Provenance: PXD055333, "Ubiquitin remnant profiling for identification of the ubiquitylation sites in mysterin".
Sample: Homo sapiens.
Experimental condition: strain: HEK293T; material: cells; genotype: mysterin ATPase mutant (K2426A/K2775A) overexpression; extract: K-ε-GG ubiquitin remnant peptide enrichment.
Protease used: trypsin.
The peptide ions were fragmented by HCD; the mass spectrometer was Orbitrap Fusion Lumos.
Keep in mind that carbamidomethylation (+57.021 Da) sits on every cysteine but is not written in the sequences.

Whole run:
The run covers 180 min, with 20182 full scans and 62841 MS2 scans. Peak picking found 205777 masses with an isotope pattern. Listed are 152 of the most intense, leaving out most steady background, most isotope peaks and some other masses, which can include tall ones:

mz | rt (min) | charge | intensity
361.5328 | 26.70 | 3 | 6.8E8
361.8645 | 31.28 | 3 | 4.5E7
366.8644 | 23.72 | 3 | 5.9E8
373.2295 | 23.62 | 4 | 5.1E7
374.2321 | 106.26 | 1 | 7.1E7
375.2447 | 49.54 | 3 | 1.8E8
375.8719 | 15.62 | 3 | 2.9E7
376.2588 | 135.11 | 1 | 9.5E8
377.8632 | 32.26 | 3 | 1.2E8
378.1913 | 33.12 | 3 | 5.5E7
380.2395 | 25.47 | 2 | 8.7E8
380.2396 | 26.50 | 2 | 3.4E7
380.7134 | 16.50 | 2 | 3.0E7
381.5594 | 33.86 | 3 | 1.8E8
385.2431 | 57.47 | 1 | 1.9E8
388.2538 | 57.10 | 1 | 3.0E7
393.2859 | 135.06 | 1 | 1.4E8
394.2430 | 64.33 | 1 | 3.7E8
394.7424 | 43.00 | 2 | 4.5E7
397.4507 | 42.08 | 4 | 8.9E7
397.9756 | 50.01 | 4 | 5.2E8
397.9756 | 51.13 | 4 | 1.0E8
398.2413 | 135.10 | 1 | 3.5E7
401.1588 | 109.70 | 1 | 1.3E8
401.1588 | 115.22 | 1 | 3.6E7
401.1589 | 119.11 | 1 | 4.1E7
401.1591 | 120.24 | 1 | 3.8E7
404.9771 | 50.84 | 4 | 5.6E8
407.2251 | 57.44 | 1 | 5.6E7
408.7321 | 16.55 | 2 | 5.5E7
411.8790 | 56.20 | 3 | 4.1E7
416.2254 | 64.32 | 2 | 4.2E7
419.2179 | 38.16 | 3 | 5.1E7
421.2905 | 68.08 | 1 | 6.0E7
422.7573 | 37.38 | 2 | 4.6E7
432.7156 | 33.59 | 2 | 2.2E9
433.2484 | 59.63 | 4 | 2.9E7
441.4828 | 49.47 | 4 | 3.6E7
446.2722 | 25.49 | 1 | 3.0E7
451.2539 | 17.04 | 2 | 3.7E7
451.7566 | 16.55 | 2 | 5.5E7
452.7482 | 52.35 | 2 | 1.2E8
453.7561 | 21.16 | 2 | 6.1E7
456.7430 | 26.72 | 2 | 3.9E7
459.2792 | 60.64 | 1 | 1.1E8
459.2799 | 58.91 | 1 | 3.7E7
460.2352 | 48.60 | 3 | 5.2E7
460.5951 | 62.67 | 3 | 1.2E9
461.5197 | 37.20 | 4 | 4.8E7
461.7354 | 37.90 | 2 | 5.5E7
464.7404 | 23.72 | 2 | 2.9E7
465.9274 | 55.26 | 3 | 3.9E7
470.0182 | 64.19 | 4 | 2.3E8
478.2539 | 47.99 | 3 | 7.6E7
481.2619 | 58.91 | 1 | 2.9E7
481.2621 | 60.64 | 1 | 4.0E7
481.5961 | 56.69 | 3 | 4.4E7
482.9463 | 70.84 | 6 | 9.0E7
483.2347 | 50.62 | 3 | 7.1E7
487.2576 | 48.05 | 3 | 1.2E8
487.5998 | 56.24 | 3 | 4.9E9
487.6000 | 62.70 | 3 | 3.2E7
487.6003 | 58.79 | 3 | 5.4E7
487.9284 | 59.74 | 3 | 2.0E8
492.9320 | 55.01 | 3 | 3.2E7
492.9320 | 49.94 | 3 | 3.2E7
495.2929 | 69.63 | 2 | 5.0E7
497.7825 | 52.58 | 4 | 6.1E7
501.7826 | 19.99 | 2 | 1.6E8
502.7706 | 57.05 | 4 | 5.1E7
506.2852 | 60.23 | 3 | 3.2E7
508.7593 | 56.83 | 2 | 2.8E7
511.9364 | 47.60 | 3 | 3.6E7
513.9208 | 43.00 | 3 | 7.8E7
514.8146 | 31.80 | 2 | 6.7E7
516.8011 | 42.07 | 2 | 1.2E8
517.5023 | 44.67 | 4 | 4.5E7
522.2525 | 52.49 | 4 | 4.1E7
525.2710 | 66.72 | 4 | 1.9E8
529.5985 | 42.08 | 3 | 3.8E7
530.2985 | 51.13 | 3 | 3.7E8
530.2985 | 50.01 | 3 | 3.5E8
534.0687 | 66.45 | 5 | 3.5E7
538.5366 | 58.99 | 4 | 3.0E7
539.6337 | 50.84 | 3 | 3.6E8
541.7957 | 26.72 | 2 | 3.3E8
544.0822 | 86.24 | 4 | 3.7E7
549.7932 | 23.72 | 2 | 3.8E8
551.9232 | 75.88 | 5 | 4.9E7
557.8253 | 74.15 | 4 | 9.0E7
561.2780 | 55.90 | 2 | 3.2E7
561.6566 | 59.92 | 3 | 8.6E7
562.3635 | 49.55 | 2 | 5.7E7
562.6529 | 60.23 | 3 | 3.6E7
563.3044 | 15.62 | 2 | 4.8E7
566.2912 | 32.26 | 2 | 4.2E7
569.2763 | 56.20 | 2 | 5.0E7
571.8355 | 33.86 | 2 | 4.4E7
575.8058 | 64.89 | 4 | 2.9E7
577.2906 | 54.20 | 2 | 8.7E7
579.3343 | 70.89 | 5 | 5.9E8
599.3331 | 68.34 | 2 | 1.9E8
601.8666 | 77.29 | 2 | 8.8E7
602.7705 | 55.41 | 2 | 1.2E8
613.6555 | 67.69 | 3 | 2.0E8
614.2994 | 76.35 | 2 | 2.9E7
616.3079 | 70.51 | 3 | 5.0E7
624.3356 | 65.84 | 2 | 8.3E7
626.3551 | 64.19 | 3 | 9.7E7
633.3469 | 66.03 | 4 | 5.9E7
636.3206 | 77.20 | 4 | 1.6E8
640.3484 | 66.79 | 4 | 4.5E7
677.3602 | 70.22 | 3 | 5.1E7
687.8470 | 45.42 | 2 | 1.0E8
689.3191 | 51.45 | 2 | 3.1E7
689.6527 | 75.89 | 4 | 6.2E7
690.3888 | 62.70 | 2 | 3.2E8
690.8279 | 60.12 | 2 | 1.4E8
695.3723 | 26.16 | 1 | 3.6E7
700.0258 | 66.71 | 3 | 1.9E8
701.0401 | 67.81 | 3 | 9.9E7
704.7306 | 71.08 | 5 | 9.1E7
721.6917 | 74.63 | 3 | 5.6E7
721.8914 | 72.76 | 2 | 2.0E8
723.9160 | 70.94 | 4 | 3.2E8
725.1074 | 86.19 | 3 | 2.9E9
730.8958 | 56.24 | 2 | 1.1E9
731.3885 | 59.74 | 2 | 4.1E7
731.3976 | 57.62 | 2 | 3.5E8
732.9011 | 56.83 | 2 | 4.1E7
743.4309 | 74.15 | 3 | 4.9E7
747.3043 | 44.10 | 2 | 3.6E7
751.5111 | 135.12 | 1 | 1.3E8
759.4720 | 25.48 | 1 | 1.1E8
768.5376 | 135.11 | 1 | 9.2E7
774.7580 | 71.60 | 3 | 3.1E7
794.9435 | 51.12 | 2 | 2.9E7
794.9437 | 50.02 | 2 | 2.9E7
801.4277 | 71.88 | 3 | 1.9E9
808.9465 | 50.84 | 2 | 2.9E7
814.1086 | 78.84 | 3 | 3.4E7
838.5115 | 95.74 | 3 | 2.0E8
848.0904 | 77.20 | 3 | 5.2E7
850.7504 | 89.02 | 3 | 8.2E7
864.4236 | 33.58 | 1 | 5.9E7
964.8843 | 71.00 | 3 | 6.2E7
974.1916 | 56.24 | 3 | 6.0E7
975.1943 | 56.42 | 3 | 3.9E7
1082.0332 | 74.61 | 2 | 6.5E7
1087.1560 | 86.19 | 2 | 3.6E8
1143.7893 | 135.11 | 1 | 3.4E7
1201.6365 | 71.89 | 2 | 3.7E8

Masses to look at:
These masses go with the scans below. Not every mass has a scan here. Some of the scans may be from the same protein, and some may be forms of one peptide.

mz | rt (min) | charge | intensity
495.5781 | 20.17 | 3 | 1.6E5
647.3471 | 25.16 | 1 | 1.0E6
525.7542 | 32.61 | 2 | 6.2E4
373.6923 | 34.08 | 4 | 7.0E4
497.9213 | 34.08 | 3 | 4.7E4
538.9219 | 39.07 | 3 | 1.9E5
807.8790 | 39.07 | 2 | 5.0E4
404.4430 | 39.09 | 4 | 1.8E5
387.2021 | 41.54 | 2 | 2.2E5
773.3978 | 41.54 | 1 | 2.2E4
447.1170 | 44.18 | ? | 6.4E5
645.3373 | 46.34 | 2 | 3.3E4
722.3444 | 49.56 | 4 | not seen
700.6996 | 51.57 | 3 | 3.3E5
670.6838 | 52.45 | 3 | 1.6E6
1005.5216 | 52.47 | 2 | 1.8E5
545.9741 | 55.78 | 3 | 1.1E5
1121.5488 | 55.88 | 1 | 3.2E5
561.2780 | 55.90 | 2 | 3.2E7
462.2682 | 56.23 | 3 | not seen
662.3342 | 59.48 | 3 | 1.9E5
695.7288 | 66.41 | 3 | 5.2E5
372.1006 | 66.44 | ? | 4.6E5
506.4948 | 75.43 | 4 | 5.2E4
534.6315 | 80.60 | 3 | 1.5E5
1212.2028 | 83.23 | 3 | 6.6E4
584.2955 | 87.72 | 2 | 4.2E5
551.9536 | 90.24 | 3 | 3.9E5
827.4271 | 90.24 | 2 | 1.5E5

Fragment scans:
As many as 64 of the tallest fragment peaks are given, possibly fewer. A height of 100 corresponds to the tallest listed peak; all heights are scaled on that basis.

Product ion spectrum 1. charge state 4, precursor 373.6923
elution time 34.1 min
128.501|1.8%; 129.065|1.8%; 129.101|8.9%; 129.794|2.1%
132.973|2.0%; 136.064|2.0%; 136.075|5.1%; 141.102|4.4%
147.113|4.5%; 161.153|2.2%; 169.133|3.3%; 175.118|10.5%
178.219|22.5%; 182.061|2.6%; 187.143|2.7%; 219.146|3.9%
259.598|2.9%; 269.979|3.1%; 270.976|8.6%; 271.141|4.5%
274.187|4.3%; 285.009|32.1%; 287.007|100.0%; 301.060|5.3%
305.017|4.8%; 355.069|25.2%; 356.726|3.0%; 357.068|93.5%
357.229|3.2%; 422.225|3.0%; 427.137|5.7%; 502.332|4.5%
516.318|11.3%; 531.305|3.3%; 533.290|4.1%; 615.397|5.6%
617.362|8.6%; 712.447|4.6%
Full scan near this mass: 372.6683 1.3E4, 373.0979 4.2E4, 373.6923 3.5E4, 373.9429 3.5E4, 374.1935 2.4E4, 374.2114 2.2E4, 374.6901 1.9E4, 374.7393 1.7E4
Leading candidate: EHCPAGQPVK[GG]VR (prob. 0.90)
Source protein: Pre-mRNA-processing-splicing factor 8 (PRPF8, Q6P2Q9)
Fragment ions:
175.12 → y1
274.19 → y2
356.73 → y5++
427.14 → b3
516.32 → y3
615.40 → y4
712.45 → y5

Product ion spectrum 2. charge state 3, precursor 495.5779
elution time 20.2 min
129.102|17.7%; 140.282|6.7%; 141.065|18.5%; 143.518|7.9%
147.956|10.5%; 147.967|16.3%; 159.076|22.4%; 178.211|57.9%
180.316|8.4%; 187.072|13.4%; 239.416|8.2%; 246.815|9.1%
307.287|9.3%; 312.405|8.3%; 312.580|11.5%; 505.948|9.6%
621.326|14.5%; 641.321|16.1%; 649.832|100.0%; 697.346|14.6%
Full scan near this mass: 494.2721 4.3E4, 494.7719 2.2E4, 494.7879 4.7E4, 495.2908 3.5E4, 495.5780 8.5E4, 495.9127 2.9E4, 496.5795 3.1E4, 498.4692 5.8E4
Leading candidate: GEGERPAQNEK[GG]R (prob. 0.60)
Source protein: Heterogeneous nuclear ribonucleoprotein M (HNRNPM, P52272), if the peptide is right
Fragment ions:
159.08 → a2
187.07 → b2
621.33 → y9++
641.32 → y10-NH3++
649.83 → y10++

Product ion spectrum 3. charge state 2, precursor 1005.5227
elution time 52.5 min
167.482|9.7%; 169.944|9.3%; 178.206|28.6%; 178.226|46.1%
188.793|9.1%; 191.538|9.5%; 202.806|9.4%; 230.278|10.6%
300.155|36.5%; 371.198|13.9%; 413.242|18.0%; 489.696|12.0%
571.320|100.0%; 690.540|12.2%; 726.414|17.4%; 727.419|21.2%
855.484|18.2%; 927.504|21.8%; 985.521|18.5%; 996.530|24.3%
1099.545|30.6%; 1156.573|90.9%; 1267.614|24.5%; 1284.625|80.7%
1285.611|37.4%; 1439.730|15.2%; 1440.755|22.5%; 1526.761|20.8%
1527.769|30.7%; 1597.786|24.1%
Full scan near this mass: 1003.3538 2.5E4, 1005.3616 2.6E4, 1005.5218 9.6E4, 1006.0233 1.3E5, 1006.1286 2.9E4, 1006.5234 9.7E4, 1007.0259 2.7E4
Leading candidate: GEIIAK[GG]QGGGGGGGSVPGIER (prob. 0.90)
Source protein: Heterogeneous nuclear ribonucleoprotein M (HNRNPM, P52272)
Fragment ions:
300.16 → b3
413.24 → b4
571.32 → y5
726.41 → b6
985.52 → y11
996.53 → parent-H2O++
1099.55 → y13
1156.57 → y14
1267.61 → y15-NH3
1284.63 → y15
1439.73 → b16
1526.76 → y16
1527.77 → y16 isotope
1597.79 → y17

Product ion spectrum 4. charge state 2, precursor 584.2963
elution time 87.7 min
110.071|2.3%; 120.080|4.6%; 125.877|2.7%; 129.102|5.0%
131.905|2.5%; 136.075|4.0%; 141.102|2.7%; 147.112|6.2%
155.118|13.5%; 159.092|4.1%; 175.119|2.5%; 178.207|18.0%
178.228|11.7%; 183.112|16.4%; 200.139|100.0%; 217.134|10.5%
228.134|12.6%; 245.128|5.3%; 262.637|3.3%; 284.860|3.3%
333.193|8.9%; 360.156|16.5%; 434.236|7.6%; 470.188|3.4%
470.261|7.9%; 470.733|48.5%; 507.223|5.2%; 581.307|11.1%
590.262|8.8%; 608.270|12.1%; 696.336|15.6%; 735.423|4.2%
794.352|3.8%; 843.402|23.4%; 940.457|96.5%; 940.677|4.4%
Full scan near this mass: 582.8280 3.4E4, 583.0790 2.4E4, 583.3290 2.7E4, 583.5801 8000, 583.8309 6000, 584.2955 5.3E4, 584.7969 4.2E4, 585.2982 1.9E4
Leading candidate: NLPFDFTWK (prob. 0.99)
Source protein: Heterogeneous nuclear ribonucleoprotein M (HNRNPM, P52272)
Fragment ions:
120.08 → imm. F
129.10 → y1-H2O
147.11 → y1
159.09 → imm. W
200.14 → a2
217.13 → int(PF-CO)
228.13 → b2
245.13 → int(PF)
333.19 → y2
360.16 → int(PFD)
434.24 → y3
470.73 → y7++
507.22 → int(PFDF)
581.31 → y4
608.27 → int(PFDFT)
696.34 → y5
794.35 → int(PFDFTW)
843.40 → y6
940.46 → y7

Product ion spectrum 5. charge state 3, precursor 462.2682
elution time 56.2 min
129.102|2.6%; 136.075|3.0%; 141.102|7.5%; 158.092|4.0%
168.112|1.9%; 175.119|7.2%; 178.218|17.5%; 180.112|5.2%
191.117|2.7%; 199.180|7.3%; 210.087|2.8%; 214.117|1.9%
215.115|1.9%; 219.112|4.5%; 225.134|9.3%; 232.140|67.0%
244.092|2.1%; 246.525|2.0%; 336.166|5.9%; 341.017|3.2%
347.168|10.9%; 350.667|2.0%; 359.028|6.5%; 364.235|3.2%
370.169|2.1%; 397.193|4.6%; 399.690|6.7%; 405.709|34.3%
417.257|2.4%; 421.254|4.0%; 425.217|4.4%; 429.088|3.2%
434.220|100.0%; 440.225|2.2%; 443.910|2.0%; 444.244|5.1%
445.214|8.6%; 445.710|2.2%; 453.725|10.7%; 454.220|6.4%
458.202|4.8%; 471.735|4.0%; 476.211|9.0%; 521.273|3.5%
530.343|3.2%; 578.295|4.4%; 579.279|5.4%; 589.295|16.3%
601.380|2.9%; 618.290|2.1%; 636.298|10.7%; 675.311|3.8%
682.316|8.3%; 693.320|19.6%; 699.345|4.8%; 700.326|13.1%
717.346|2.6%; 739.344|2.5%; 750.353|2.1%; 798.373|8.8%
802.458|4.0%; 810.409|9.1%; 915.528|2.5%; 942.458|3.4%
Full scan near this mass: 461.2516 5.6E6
Leading candidate: INEILSNALK[GG]R (prob. 0.90)
Source protein: Heterogeneous nuclear ribonucleoprotein M (HNRNPM, P52272)
Fragment ions:
158.09 → y1-NH3
175.12 → y1
417.26 → y2
530.34 → y3
601.38 → y4
802.46 → y6
915.53 → y7

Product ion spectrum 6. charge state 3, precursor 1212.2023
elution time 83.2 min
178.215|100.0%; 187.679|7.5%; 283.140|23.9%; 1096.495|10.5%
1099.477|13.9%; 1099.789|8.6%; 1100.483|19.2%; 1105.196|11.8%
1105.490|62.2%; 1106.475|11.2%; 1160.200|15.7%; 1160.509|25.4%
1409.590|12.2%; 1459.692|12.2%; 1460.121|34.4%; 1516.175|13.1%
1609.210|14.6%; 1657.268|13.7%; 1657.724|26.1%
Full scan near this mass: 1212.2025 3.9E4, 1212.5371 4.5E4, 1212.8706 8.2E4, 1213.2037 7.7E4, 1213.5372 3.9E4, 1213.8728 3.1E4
Leading candidate: unknown

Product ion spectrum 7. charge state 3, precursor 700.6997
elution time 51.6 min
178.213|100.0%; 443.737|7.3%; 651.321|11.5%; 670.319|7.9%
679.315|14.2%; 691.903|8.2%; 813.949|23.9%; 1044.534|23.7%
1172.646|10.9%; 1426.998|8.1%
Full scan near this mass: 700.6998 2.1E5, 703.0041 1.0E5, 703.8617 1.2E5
Leading candidate: SGSNQPFPIKPLSESK[GG]NR (prob. 0.60)
Source protein: Palmitoyltransferase ZDHHC20 (ZDHHC20, Q5W0Z9), if the peptide is right
Fragment ions:
691.90 → y11++
813.95 → y13++
1044.53 → y8
1172.65 → y9

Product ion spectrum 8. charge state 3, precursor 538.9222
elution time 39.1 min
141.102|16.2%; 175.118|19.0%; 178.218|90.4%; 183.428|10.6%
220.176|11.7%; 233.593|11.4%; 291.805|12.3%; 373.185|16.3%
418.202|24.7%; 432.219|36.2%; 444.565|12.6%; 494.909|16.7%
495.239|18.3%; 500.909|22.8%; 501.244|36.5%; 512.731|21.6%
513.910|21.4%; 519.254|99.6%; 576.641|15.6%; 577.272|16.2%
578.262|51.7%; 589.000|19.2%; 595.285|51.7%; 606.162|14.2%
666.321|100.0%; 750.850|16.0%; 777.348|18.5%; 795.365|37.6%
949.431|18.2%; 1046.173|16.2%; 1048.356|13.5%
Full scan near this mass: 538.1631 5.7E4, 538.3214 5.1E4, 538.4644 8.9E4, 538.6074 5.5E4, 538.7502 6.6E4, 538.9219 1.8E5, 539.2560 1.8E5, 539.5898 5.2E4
Leading candidate: ERYEK[GG]EFSQER (prob. 0.99)
Source protein: Palmitoyltransferase ZDHHC20 (ZDHHC20, Q5W0Z9)
Fragment ions:
175.12 → y1
432.22 → y3
501.24 → y4-H2O
519.25 → y4
578.26 → b4
666.32 → y5
777.35 → y6-H2O
795.37 → y6
949.43 → b6

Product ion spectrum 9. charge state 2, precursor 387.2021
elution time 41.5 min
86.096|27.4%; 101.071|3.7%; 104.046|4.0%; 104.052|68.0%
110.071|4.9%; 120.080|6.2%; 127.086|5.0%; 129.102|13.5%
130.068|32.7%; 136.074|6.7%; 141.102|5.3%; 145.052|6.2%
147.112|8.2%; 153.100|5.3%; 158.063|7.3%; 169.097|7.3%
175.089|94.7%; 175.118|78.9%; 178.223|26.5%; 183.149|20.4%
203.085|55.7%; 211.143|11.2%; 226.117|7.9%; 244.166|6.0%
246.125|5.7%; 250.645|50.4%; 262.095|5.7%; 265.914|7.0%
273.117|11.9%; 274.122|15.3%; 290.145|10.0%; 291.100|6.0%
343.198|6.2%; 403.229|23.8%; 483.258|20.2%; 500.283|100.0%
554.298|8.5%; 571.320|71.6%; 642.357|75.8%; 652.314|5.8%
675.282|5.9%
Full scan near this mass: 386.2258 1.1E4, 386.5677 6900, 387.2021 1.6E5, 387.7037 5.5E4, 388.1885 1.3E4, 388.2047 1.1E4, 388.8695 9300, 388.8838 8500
Leading candidate: MAAPIDR (prob. 0.95)
Source protein: Heterogeneous nuclear ribonucleoprotein M (HNRNPM, P52272)
Fragment ions:
86.10 → imm. L/I
104.05 → imm. M
141.10 → int(AP-CO)
169.10 → int(AP)
175.09 → a2
175.12 → y1
183.15 → int(PI-CO)
203.09 → b2
211.14 → int(PI)
246.13 → a3
250.65 → y4++
273.12 → y2-NH3
274.12 → b3
290.15 → y2
403.23 → y3
483.26 → y4-NH3
500.28 → y4
554.30 → y5-NH3
571.32 → y5
642.36 → y6

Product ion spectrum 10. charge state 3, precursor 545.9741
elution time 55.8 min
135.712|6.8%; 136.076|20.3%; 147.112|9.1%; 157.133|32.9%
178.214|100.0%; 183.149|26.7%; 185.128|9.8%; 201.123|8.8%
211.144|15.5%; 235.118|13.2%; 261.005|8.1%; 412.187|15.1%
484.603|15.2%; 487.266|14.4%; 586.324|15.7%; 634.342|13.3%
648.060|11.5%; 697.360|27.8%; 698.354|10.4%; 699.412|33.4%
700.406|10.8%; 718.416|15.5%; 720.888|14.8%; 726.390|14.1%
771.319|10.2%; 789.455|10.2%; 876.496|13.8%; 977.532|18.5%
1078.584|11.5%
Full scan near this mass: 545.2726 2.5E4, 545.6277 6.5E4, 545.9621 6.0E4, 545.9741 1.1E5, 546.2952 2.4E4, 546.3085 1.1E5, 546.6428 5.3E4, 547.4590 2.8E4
Leading candidate: ALPIYTTSASK[GG]TIR (prob. 0.90)
Source protein: Palmitoyltransferase ZDHHC20 (ZDHHC20, Q5W0Z9)
Fragment ions:
136.08 → imm. Y
157.13 → a2
185.13 → b2
700.41 → y5-H2O
718.42 → y5
726.39 → y12++
789.46 → y6
876.50 → y7
977.53 → y8
1078.58 → y9

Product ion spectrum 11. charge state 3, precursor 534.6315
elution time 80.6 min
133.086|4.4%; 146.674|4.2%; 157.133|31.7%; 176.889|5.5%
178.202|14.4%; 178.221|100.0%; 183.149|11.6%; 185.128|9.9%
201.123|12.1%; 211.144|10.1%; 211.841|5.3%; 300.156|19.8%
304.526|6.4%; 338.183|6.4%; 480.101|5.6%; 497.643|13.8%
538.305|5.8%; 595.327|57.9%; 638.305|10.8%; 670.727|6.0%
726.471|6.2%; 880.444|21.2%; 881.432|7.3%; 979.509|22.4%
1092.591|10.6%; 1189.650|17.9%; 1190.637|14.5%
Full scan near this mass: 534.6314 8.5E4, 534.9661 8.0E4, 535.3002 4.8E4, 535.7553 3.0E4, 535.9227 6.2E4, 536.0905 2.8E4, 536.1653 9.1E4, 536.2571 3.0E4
Leading candidate: ALDIPLVK[GG]NWYR (prob. 0.99)
Source protein: Pre-mRNA-processing-splicing factor 8 (PRPF8, Q6P2Q9)
Fragment ions:
157.13 → a2
183.15 → int(IP-CO)
185.13 → b2
211.14 → int(IP)
300.16 → b3
338.18 → y2
595.33 → y8++
638.31 → y4
880.44 → y5
979.51 → y6
1092.59 → y7
1189.65 → y8

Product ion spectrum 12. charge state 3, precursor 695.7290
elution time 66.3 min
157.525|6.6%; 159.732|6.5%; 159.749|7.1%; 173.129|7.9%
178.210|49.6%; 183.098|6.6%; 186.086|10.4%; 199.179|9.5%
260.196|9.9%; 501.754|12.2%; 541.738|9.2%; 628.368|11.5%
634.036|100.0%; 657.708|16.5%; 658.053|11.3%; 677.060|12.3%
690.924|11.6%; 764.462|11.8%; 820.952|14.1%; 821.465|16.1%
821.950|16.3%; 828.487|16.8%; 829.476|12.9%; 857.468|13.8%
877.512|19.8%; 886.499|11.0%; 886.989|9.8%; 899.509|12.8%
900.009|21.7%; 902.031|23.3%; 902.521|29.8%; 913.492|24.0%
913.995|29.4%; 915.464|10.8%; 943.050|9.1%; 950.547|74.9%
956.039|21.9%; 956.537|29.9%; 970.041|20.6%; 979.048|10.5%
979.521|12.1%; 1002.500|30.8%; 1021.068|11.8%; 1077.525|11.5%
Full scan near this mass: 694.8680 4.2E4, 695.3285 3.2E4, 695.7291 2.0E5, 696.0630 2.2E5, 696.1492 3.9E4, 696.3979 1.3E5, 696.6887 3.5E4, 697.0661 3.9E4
Leading candidate: GGAPFQFGGQR[Dimethyl]RPLLSQLK (prob. 0.20) or GGAPFQFGGQRR[Dimethyl]PLLSQLK (prob. 0.20)
Source protein: Death-inducer obliterator 1 (DIDO1, Q9BTC0), if the peptide is right
Fragment ions (first sequence):
186.09 → b3
260.20 → y2
634.04 → y16+++
690.92 → y12++
764.46 → y13++
828.49 → y14++
913.49 → b17++
914.00 → b17++ isotope
950.55 → y16++
970.04 → b18++

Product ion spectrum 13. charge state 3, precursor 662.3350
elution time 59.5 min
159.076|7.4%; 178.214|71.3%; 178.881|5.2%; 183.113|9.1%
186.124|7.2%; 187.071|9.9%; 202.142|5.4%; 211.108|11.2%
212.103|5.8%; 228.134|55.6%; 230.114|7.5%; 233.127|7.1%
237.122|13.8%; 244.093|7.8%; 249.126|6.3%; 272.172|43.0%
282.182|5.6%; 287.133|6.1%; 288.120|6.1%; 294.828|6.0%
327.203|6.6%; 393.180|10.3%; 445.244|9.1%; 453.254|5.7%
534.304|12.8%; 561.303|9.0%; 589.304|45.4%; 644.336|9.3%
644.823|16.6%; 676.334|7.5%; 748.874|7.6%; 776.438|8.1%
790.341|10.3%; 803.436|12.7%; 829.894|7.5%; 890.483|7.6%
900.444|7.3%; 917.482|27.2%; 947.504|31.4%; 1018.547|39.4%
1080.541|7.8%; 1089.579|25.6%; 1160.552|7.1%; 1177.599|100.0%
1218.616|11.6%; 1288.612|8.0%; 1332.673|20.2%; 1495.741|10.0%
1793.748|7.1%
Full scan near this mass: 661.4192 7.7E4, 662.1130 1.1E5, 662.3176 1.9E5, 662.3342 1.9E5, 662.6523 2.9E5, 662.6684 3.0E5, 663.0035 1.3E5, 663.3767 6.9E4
Leading candidate: INVYYNEAAGNK[GG]YVPR (prob. 0.99)
Source protein: Tubulin beta-2A chain (TUBB2A, Q13885)
Fragment ions:
186.12 → y3++
211.11 → b2-NH3
228.13 → b2
272.17 → y2
327.20 → b3
534.30 → y4
776.44 → y5
829.89 → y13++
890.48 → y6
947.50 → y7
1018.55 → y8
1089.58 → y9
1218.62 → y10
1332.67 → y11
1495.74 → y12

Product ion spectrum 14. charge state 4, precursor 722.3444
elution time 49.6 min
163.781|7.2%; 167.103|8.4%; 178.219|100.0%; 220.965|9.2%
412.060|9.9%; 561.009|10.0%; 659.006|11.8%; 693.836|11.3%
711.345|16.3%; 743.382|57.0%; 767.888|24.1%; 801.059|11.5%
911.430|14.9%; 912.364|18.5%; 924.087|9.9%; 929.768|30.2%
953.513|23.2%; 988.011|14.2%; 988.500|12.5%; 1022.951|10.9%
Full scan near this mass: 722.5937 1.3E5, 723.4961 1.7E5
Leading candidate: VGNDTHCQPTK[GG]IGCNHPLPGPGPYR (prob. 0.90)
Source protein: Uroplakin-3b-like protein 1 (UPK3BL1, B0FP48)
Fragment ions:
659.01 → y17+++
711.35 → y13++
743.38 → y7
767.89 → y14++
912.36 → b8
929.77 → y24+++
953.51 → y9
988.01 → y17++

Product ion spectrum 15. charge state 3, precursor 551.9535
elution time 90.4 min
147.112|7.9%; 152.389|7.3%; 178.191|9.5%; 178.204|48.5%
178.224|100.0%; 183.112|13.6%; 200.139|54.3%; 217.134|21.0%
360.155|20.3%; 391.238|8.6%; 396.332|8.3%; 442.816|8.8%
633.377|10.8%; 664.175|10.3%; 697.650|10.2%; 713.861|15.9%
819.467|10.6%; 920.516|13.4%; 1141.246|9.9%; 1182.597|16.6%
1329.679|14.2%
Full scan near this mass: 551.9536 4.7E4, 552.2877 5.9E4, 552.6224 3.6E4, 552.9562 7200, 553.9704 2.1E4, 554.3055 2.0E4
Relative to scan 4, this peptide measures about 486.26 Da heavier. The peaks in common include scan 4's y1. Moved by the same mass, divided by the ion's charge: scan 4's y2 to 819.47 (y5 here), y3 to 920.52 (y6 here), y5 to 1182.60 (y8 here), y6 to 1329.68 (y9 here), y7++ to 713.86 (y10++ here).
Leading candidate: NLPFDFTWK[GG]MLK (prob. 0.99)
Source protein: Heterogeneous nuclear ribonucleoprotein M (HNRNPM, P52272)
Fragment ions:
147.11 → y1
200.14 → a2
360.16 → int(PFD)
391.24 → y3
633.38 → y4
713.86 → y10++
819.47 → y5
920.52 → y6
1182.60 → y8
1329.68 → y9

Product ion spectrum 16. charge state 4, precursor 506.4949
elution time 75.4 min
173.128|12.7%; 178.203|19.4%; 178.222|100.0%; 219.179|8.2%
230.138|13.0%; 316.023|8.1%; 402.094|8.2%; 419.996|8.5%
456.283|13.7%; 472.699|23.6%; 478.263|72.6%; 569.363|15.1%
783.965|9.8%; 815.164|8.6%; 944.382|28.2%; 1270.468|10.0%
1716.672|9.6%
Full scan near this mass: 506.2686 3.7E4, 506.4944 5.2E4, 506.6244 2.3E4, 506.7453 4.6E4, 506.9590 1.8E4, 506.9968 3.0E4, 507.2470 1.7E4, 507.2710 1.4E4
Leading candidate: KDVLIEFYAPWCGHCK (prob. 0.60)
Source protein: Protein disulfide-isomerase A4 (PDIA4, P13667) (or a close relative), if the peptide is right
Fragment ions:
456.28 → b4
472.70 → y7++
569.36 → b5
944.38 → y7

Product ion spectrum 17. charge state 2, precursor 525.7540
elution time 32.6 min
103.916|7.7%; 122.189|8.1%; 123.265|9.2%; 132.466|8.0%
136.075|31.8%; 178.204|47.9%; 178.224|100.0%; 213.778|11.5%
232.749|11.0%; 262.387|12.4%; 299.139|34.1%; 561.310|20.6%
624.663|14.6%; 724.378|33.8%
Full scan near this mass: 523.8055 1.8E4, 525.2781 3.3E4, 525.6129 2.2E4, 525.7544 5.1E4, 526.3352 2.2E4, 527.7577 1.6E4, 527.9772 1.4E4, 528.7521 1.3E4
Leading candidate: YYYSGK[GG]R (prob. 0.90)
Source protein: Histone lysine demethylase PHF8 (PHF8, Q9UPP1)
Fragment ions:
136.08 → imm. Y
299.14 → a2
561.31 → y4
724.38 → y5

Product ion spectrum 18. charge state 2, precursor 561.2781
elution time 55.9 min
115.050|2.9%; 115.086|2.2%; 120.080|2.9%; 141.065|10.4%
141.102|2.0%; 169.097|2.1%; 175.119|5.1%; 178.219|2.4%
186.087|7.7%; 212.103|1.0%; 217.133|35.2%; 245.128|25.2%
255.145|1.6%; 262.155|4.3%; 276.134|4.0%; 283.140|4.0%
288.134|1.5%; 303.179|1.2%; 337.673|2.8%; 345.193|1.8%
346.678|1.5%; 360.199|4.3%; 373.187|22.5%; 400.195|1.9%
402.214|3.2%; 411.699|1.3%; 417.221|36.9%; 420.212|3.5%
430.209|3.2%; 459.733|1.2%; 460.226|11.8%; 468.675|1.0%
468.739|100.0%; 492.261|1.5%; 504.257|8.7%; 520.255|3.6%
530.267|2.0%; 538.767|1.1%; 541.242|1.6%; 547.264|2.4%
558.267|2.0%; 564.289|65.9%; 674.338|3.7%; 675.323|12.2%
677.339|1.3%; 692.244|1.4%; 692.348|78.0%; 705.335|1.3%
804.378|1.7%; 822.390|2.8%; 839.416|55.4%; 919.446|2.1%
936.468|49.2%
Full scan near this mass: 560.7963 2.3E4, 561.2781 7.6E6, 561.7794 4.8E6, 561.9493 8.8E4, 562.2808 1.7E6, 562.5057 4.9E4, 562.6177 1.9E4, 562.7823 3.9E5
Leading candidate: GGAPFQFGGQR (prob. 0.99)
Source protein: Death-inducer obliterator 1 (DIDO1, Q9BTC0)
Fragment ions:
115.05 → b2
120.08 → imm. F
141.10 → int(AP-CO)
169.10 → int(AP)
175.12 → y1
186.09 → b3
217.13 → int(PF-CO)
245.13 → int(PF)
255.15 → a4
276.13 → int(FQ)
283.14 → b4
303.18 → y2
346.68 → y6++
360.20 → y3
373.19 → int(PFQ)
400.20 → y4-NH3
402.21 → a5
411.70 → y7-NH3++
417.22 → y4
420.21 → y7++
430.21 → b5
460.23 → y8-NH3++
468.74 → y8++
504.26 → y9++
520.26 → int(PFQF)
541.24 → b6-NH3
547.26 → y5-NH3
558.27 → b6
564.29 → y5
675.32 → y6-NH3
677.34 → a7
692.35 → y6
705.34 → b7
822.39 → y7-NH3
839.42 → y7
919.45 → y8-NH3
936.47 → y8

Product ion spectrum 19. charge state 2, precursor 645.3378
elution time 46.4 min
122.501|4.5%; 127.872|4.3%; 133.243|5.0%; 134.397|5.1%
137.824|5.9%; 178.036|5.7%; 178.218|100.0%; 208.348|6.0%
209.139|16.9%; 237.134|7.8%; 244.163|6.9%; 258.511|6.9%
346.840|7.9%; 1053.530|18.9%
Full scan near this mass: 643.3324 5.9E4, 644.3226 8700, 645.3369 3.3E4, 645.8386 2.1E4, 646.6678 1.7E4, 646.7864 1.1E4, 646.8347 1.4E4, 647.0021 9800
Leading candidate: HVSDLK[GG]FAMK (prob. 0.55) or HVSDLKFAMK[GG] (prob. 0.05)
Source protein: Dihydroxyacetone phosphate acyltransferase (GNPAT, O15228), if the peptide is right
Fragment ions (first sequence):
209.14 → a2
237.13 → b2
1053.53 → y8

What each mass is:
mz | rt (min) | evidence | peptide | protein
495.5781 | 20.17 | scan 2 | GEGERPAQNEK[GG]R (uncertain) | HNRNPM, if the peptide is right
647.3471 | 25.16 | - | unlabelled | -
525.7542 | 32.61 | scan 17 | YYYSGK[GG]R | PHF8
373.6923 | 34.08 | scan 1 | EHCPAGQPVK[GG]VR | PRPF8
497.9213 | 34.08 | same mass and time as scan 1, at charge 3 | EHCPAGQPVK[GG]VR | PRPF8
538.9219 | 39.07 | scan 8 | ERYEK[GG]EFSQER | ZDHHC20
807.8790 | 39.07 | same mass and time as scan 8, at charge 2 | ERYEK[GG]EFSQER | ZDHHC20
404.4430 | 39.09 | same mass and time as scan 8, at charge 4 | ERYEK[GG]EFSQER | ZDHHC20
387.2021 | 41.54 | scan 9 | MAAPIDR | HNRNPM
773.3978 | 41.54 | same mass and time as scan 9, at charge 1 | MAAPIDR | HNRNPM
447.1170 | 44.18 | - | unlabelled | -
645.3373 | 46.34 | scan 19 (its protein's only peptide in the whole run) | HVSDLK[GG]FAMK (uncertain) | GNPAT, if the peptide is right (rests on one peptide)
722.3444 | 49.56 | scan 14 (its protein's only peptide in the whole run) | VGNDTHCQPTK[GG]IGCNHPLPGPGPYR | UPK3BL1 (rests on one peptide)
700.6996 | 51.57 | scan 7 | SGSNQPFPIKPLSESK[GG]NR (uncertain) | ZDHHC20, if the peptide is right
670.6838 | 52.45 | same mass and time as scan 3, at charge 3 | GEIIAK[GG]QGGGGGGGSVPGIER | HNRNPM
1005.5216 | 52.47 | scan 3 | GEIIAK[GG]QGGGGGGGSVPGIER | HNRNPM
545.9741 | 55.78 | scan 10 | ALPIYTTSASK[GG]TIR | ZDHHC20
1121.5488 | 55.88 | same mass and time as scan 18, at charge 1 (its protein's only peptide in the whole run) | GGAPFQFGGQR | DIDO1 (rests on one peptide)
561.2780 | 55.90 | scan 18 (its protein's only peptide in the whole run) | GGAPFQFGGQR | DIDO1 (rests on one peptide)
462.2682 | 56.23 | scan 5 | INEILSNALK[GG]R | HNRNPM
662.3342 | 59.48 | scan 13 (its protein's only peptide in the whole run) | INVYYNEAAGNK[GG]YVPR | TUBB2A (rests on one peptide)
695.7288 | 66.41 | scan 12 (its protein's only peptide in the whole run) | GGAPFQFGGQR[Dimethyl]RPLLSQLK (only a guess) | DIDO1, if the peptide is right (rests on one peptide)
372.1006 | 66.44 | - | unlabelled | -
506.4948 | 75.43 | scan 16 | KDVLIEFYAPWCGHCK (uncertain) | PDIA4 (or a close relative), if the peptide is right
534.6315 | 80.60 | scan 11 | ALDIPLVK[GG]NWYR | PRPF8
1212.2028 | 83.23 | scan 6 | unlabelled | -
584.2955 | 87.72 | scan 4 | NLPFDFTWK | HNRNPM
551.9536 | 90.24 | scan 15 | NLPFDFTWK[GG]MLK | HNRNPM
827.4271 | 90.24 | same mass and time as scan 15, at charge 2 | NLPFDFTWK[GG]MLK | HNRNPM

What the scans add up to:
- Scans 1 and 11: 2 peptides of Pre-mRNA-processing-splicing factor 8 (PRPF8, Q6P2Q9). These scans cover residues 421-444 of its 2335 residues.
- Scans 3, 4, 5, 9 and 15: 5 peptides of Heterogeneous nuclear ribonucleoprotein M (HNRNPM, P52272). These scans cover residues 372-403, 497-503 and 659-670 of its 730 residues. Scan 2 may belong here too.
- Scans 8 and 10: 2 peptides of Palmitoyltransferase ZDHHC20 (ZDHHC20, Q5W0Z9). These scans cover residues 92-102 and 113-126 of its 365 residues. Scan 7 may belong here too.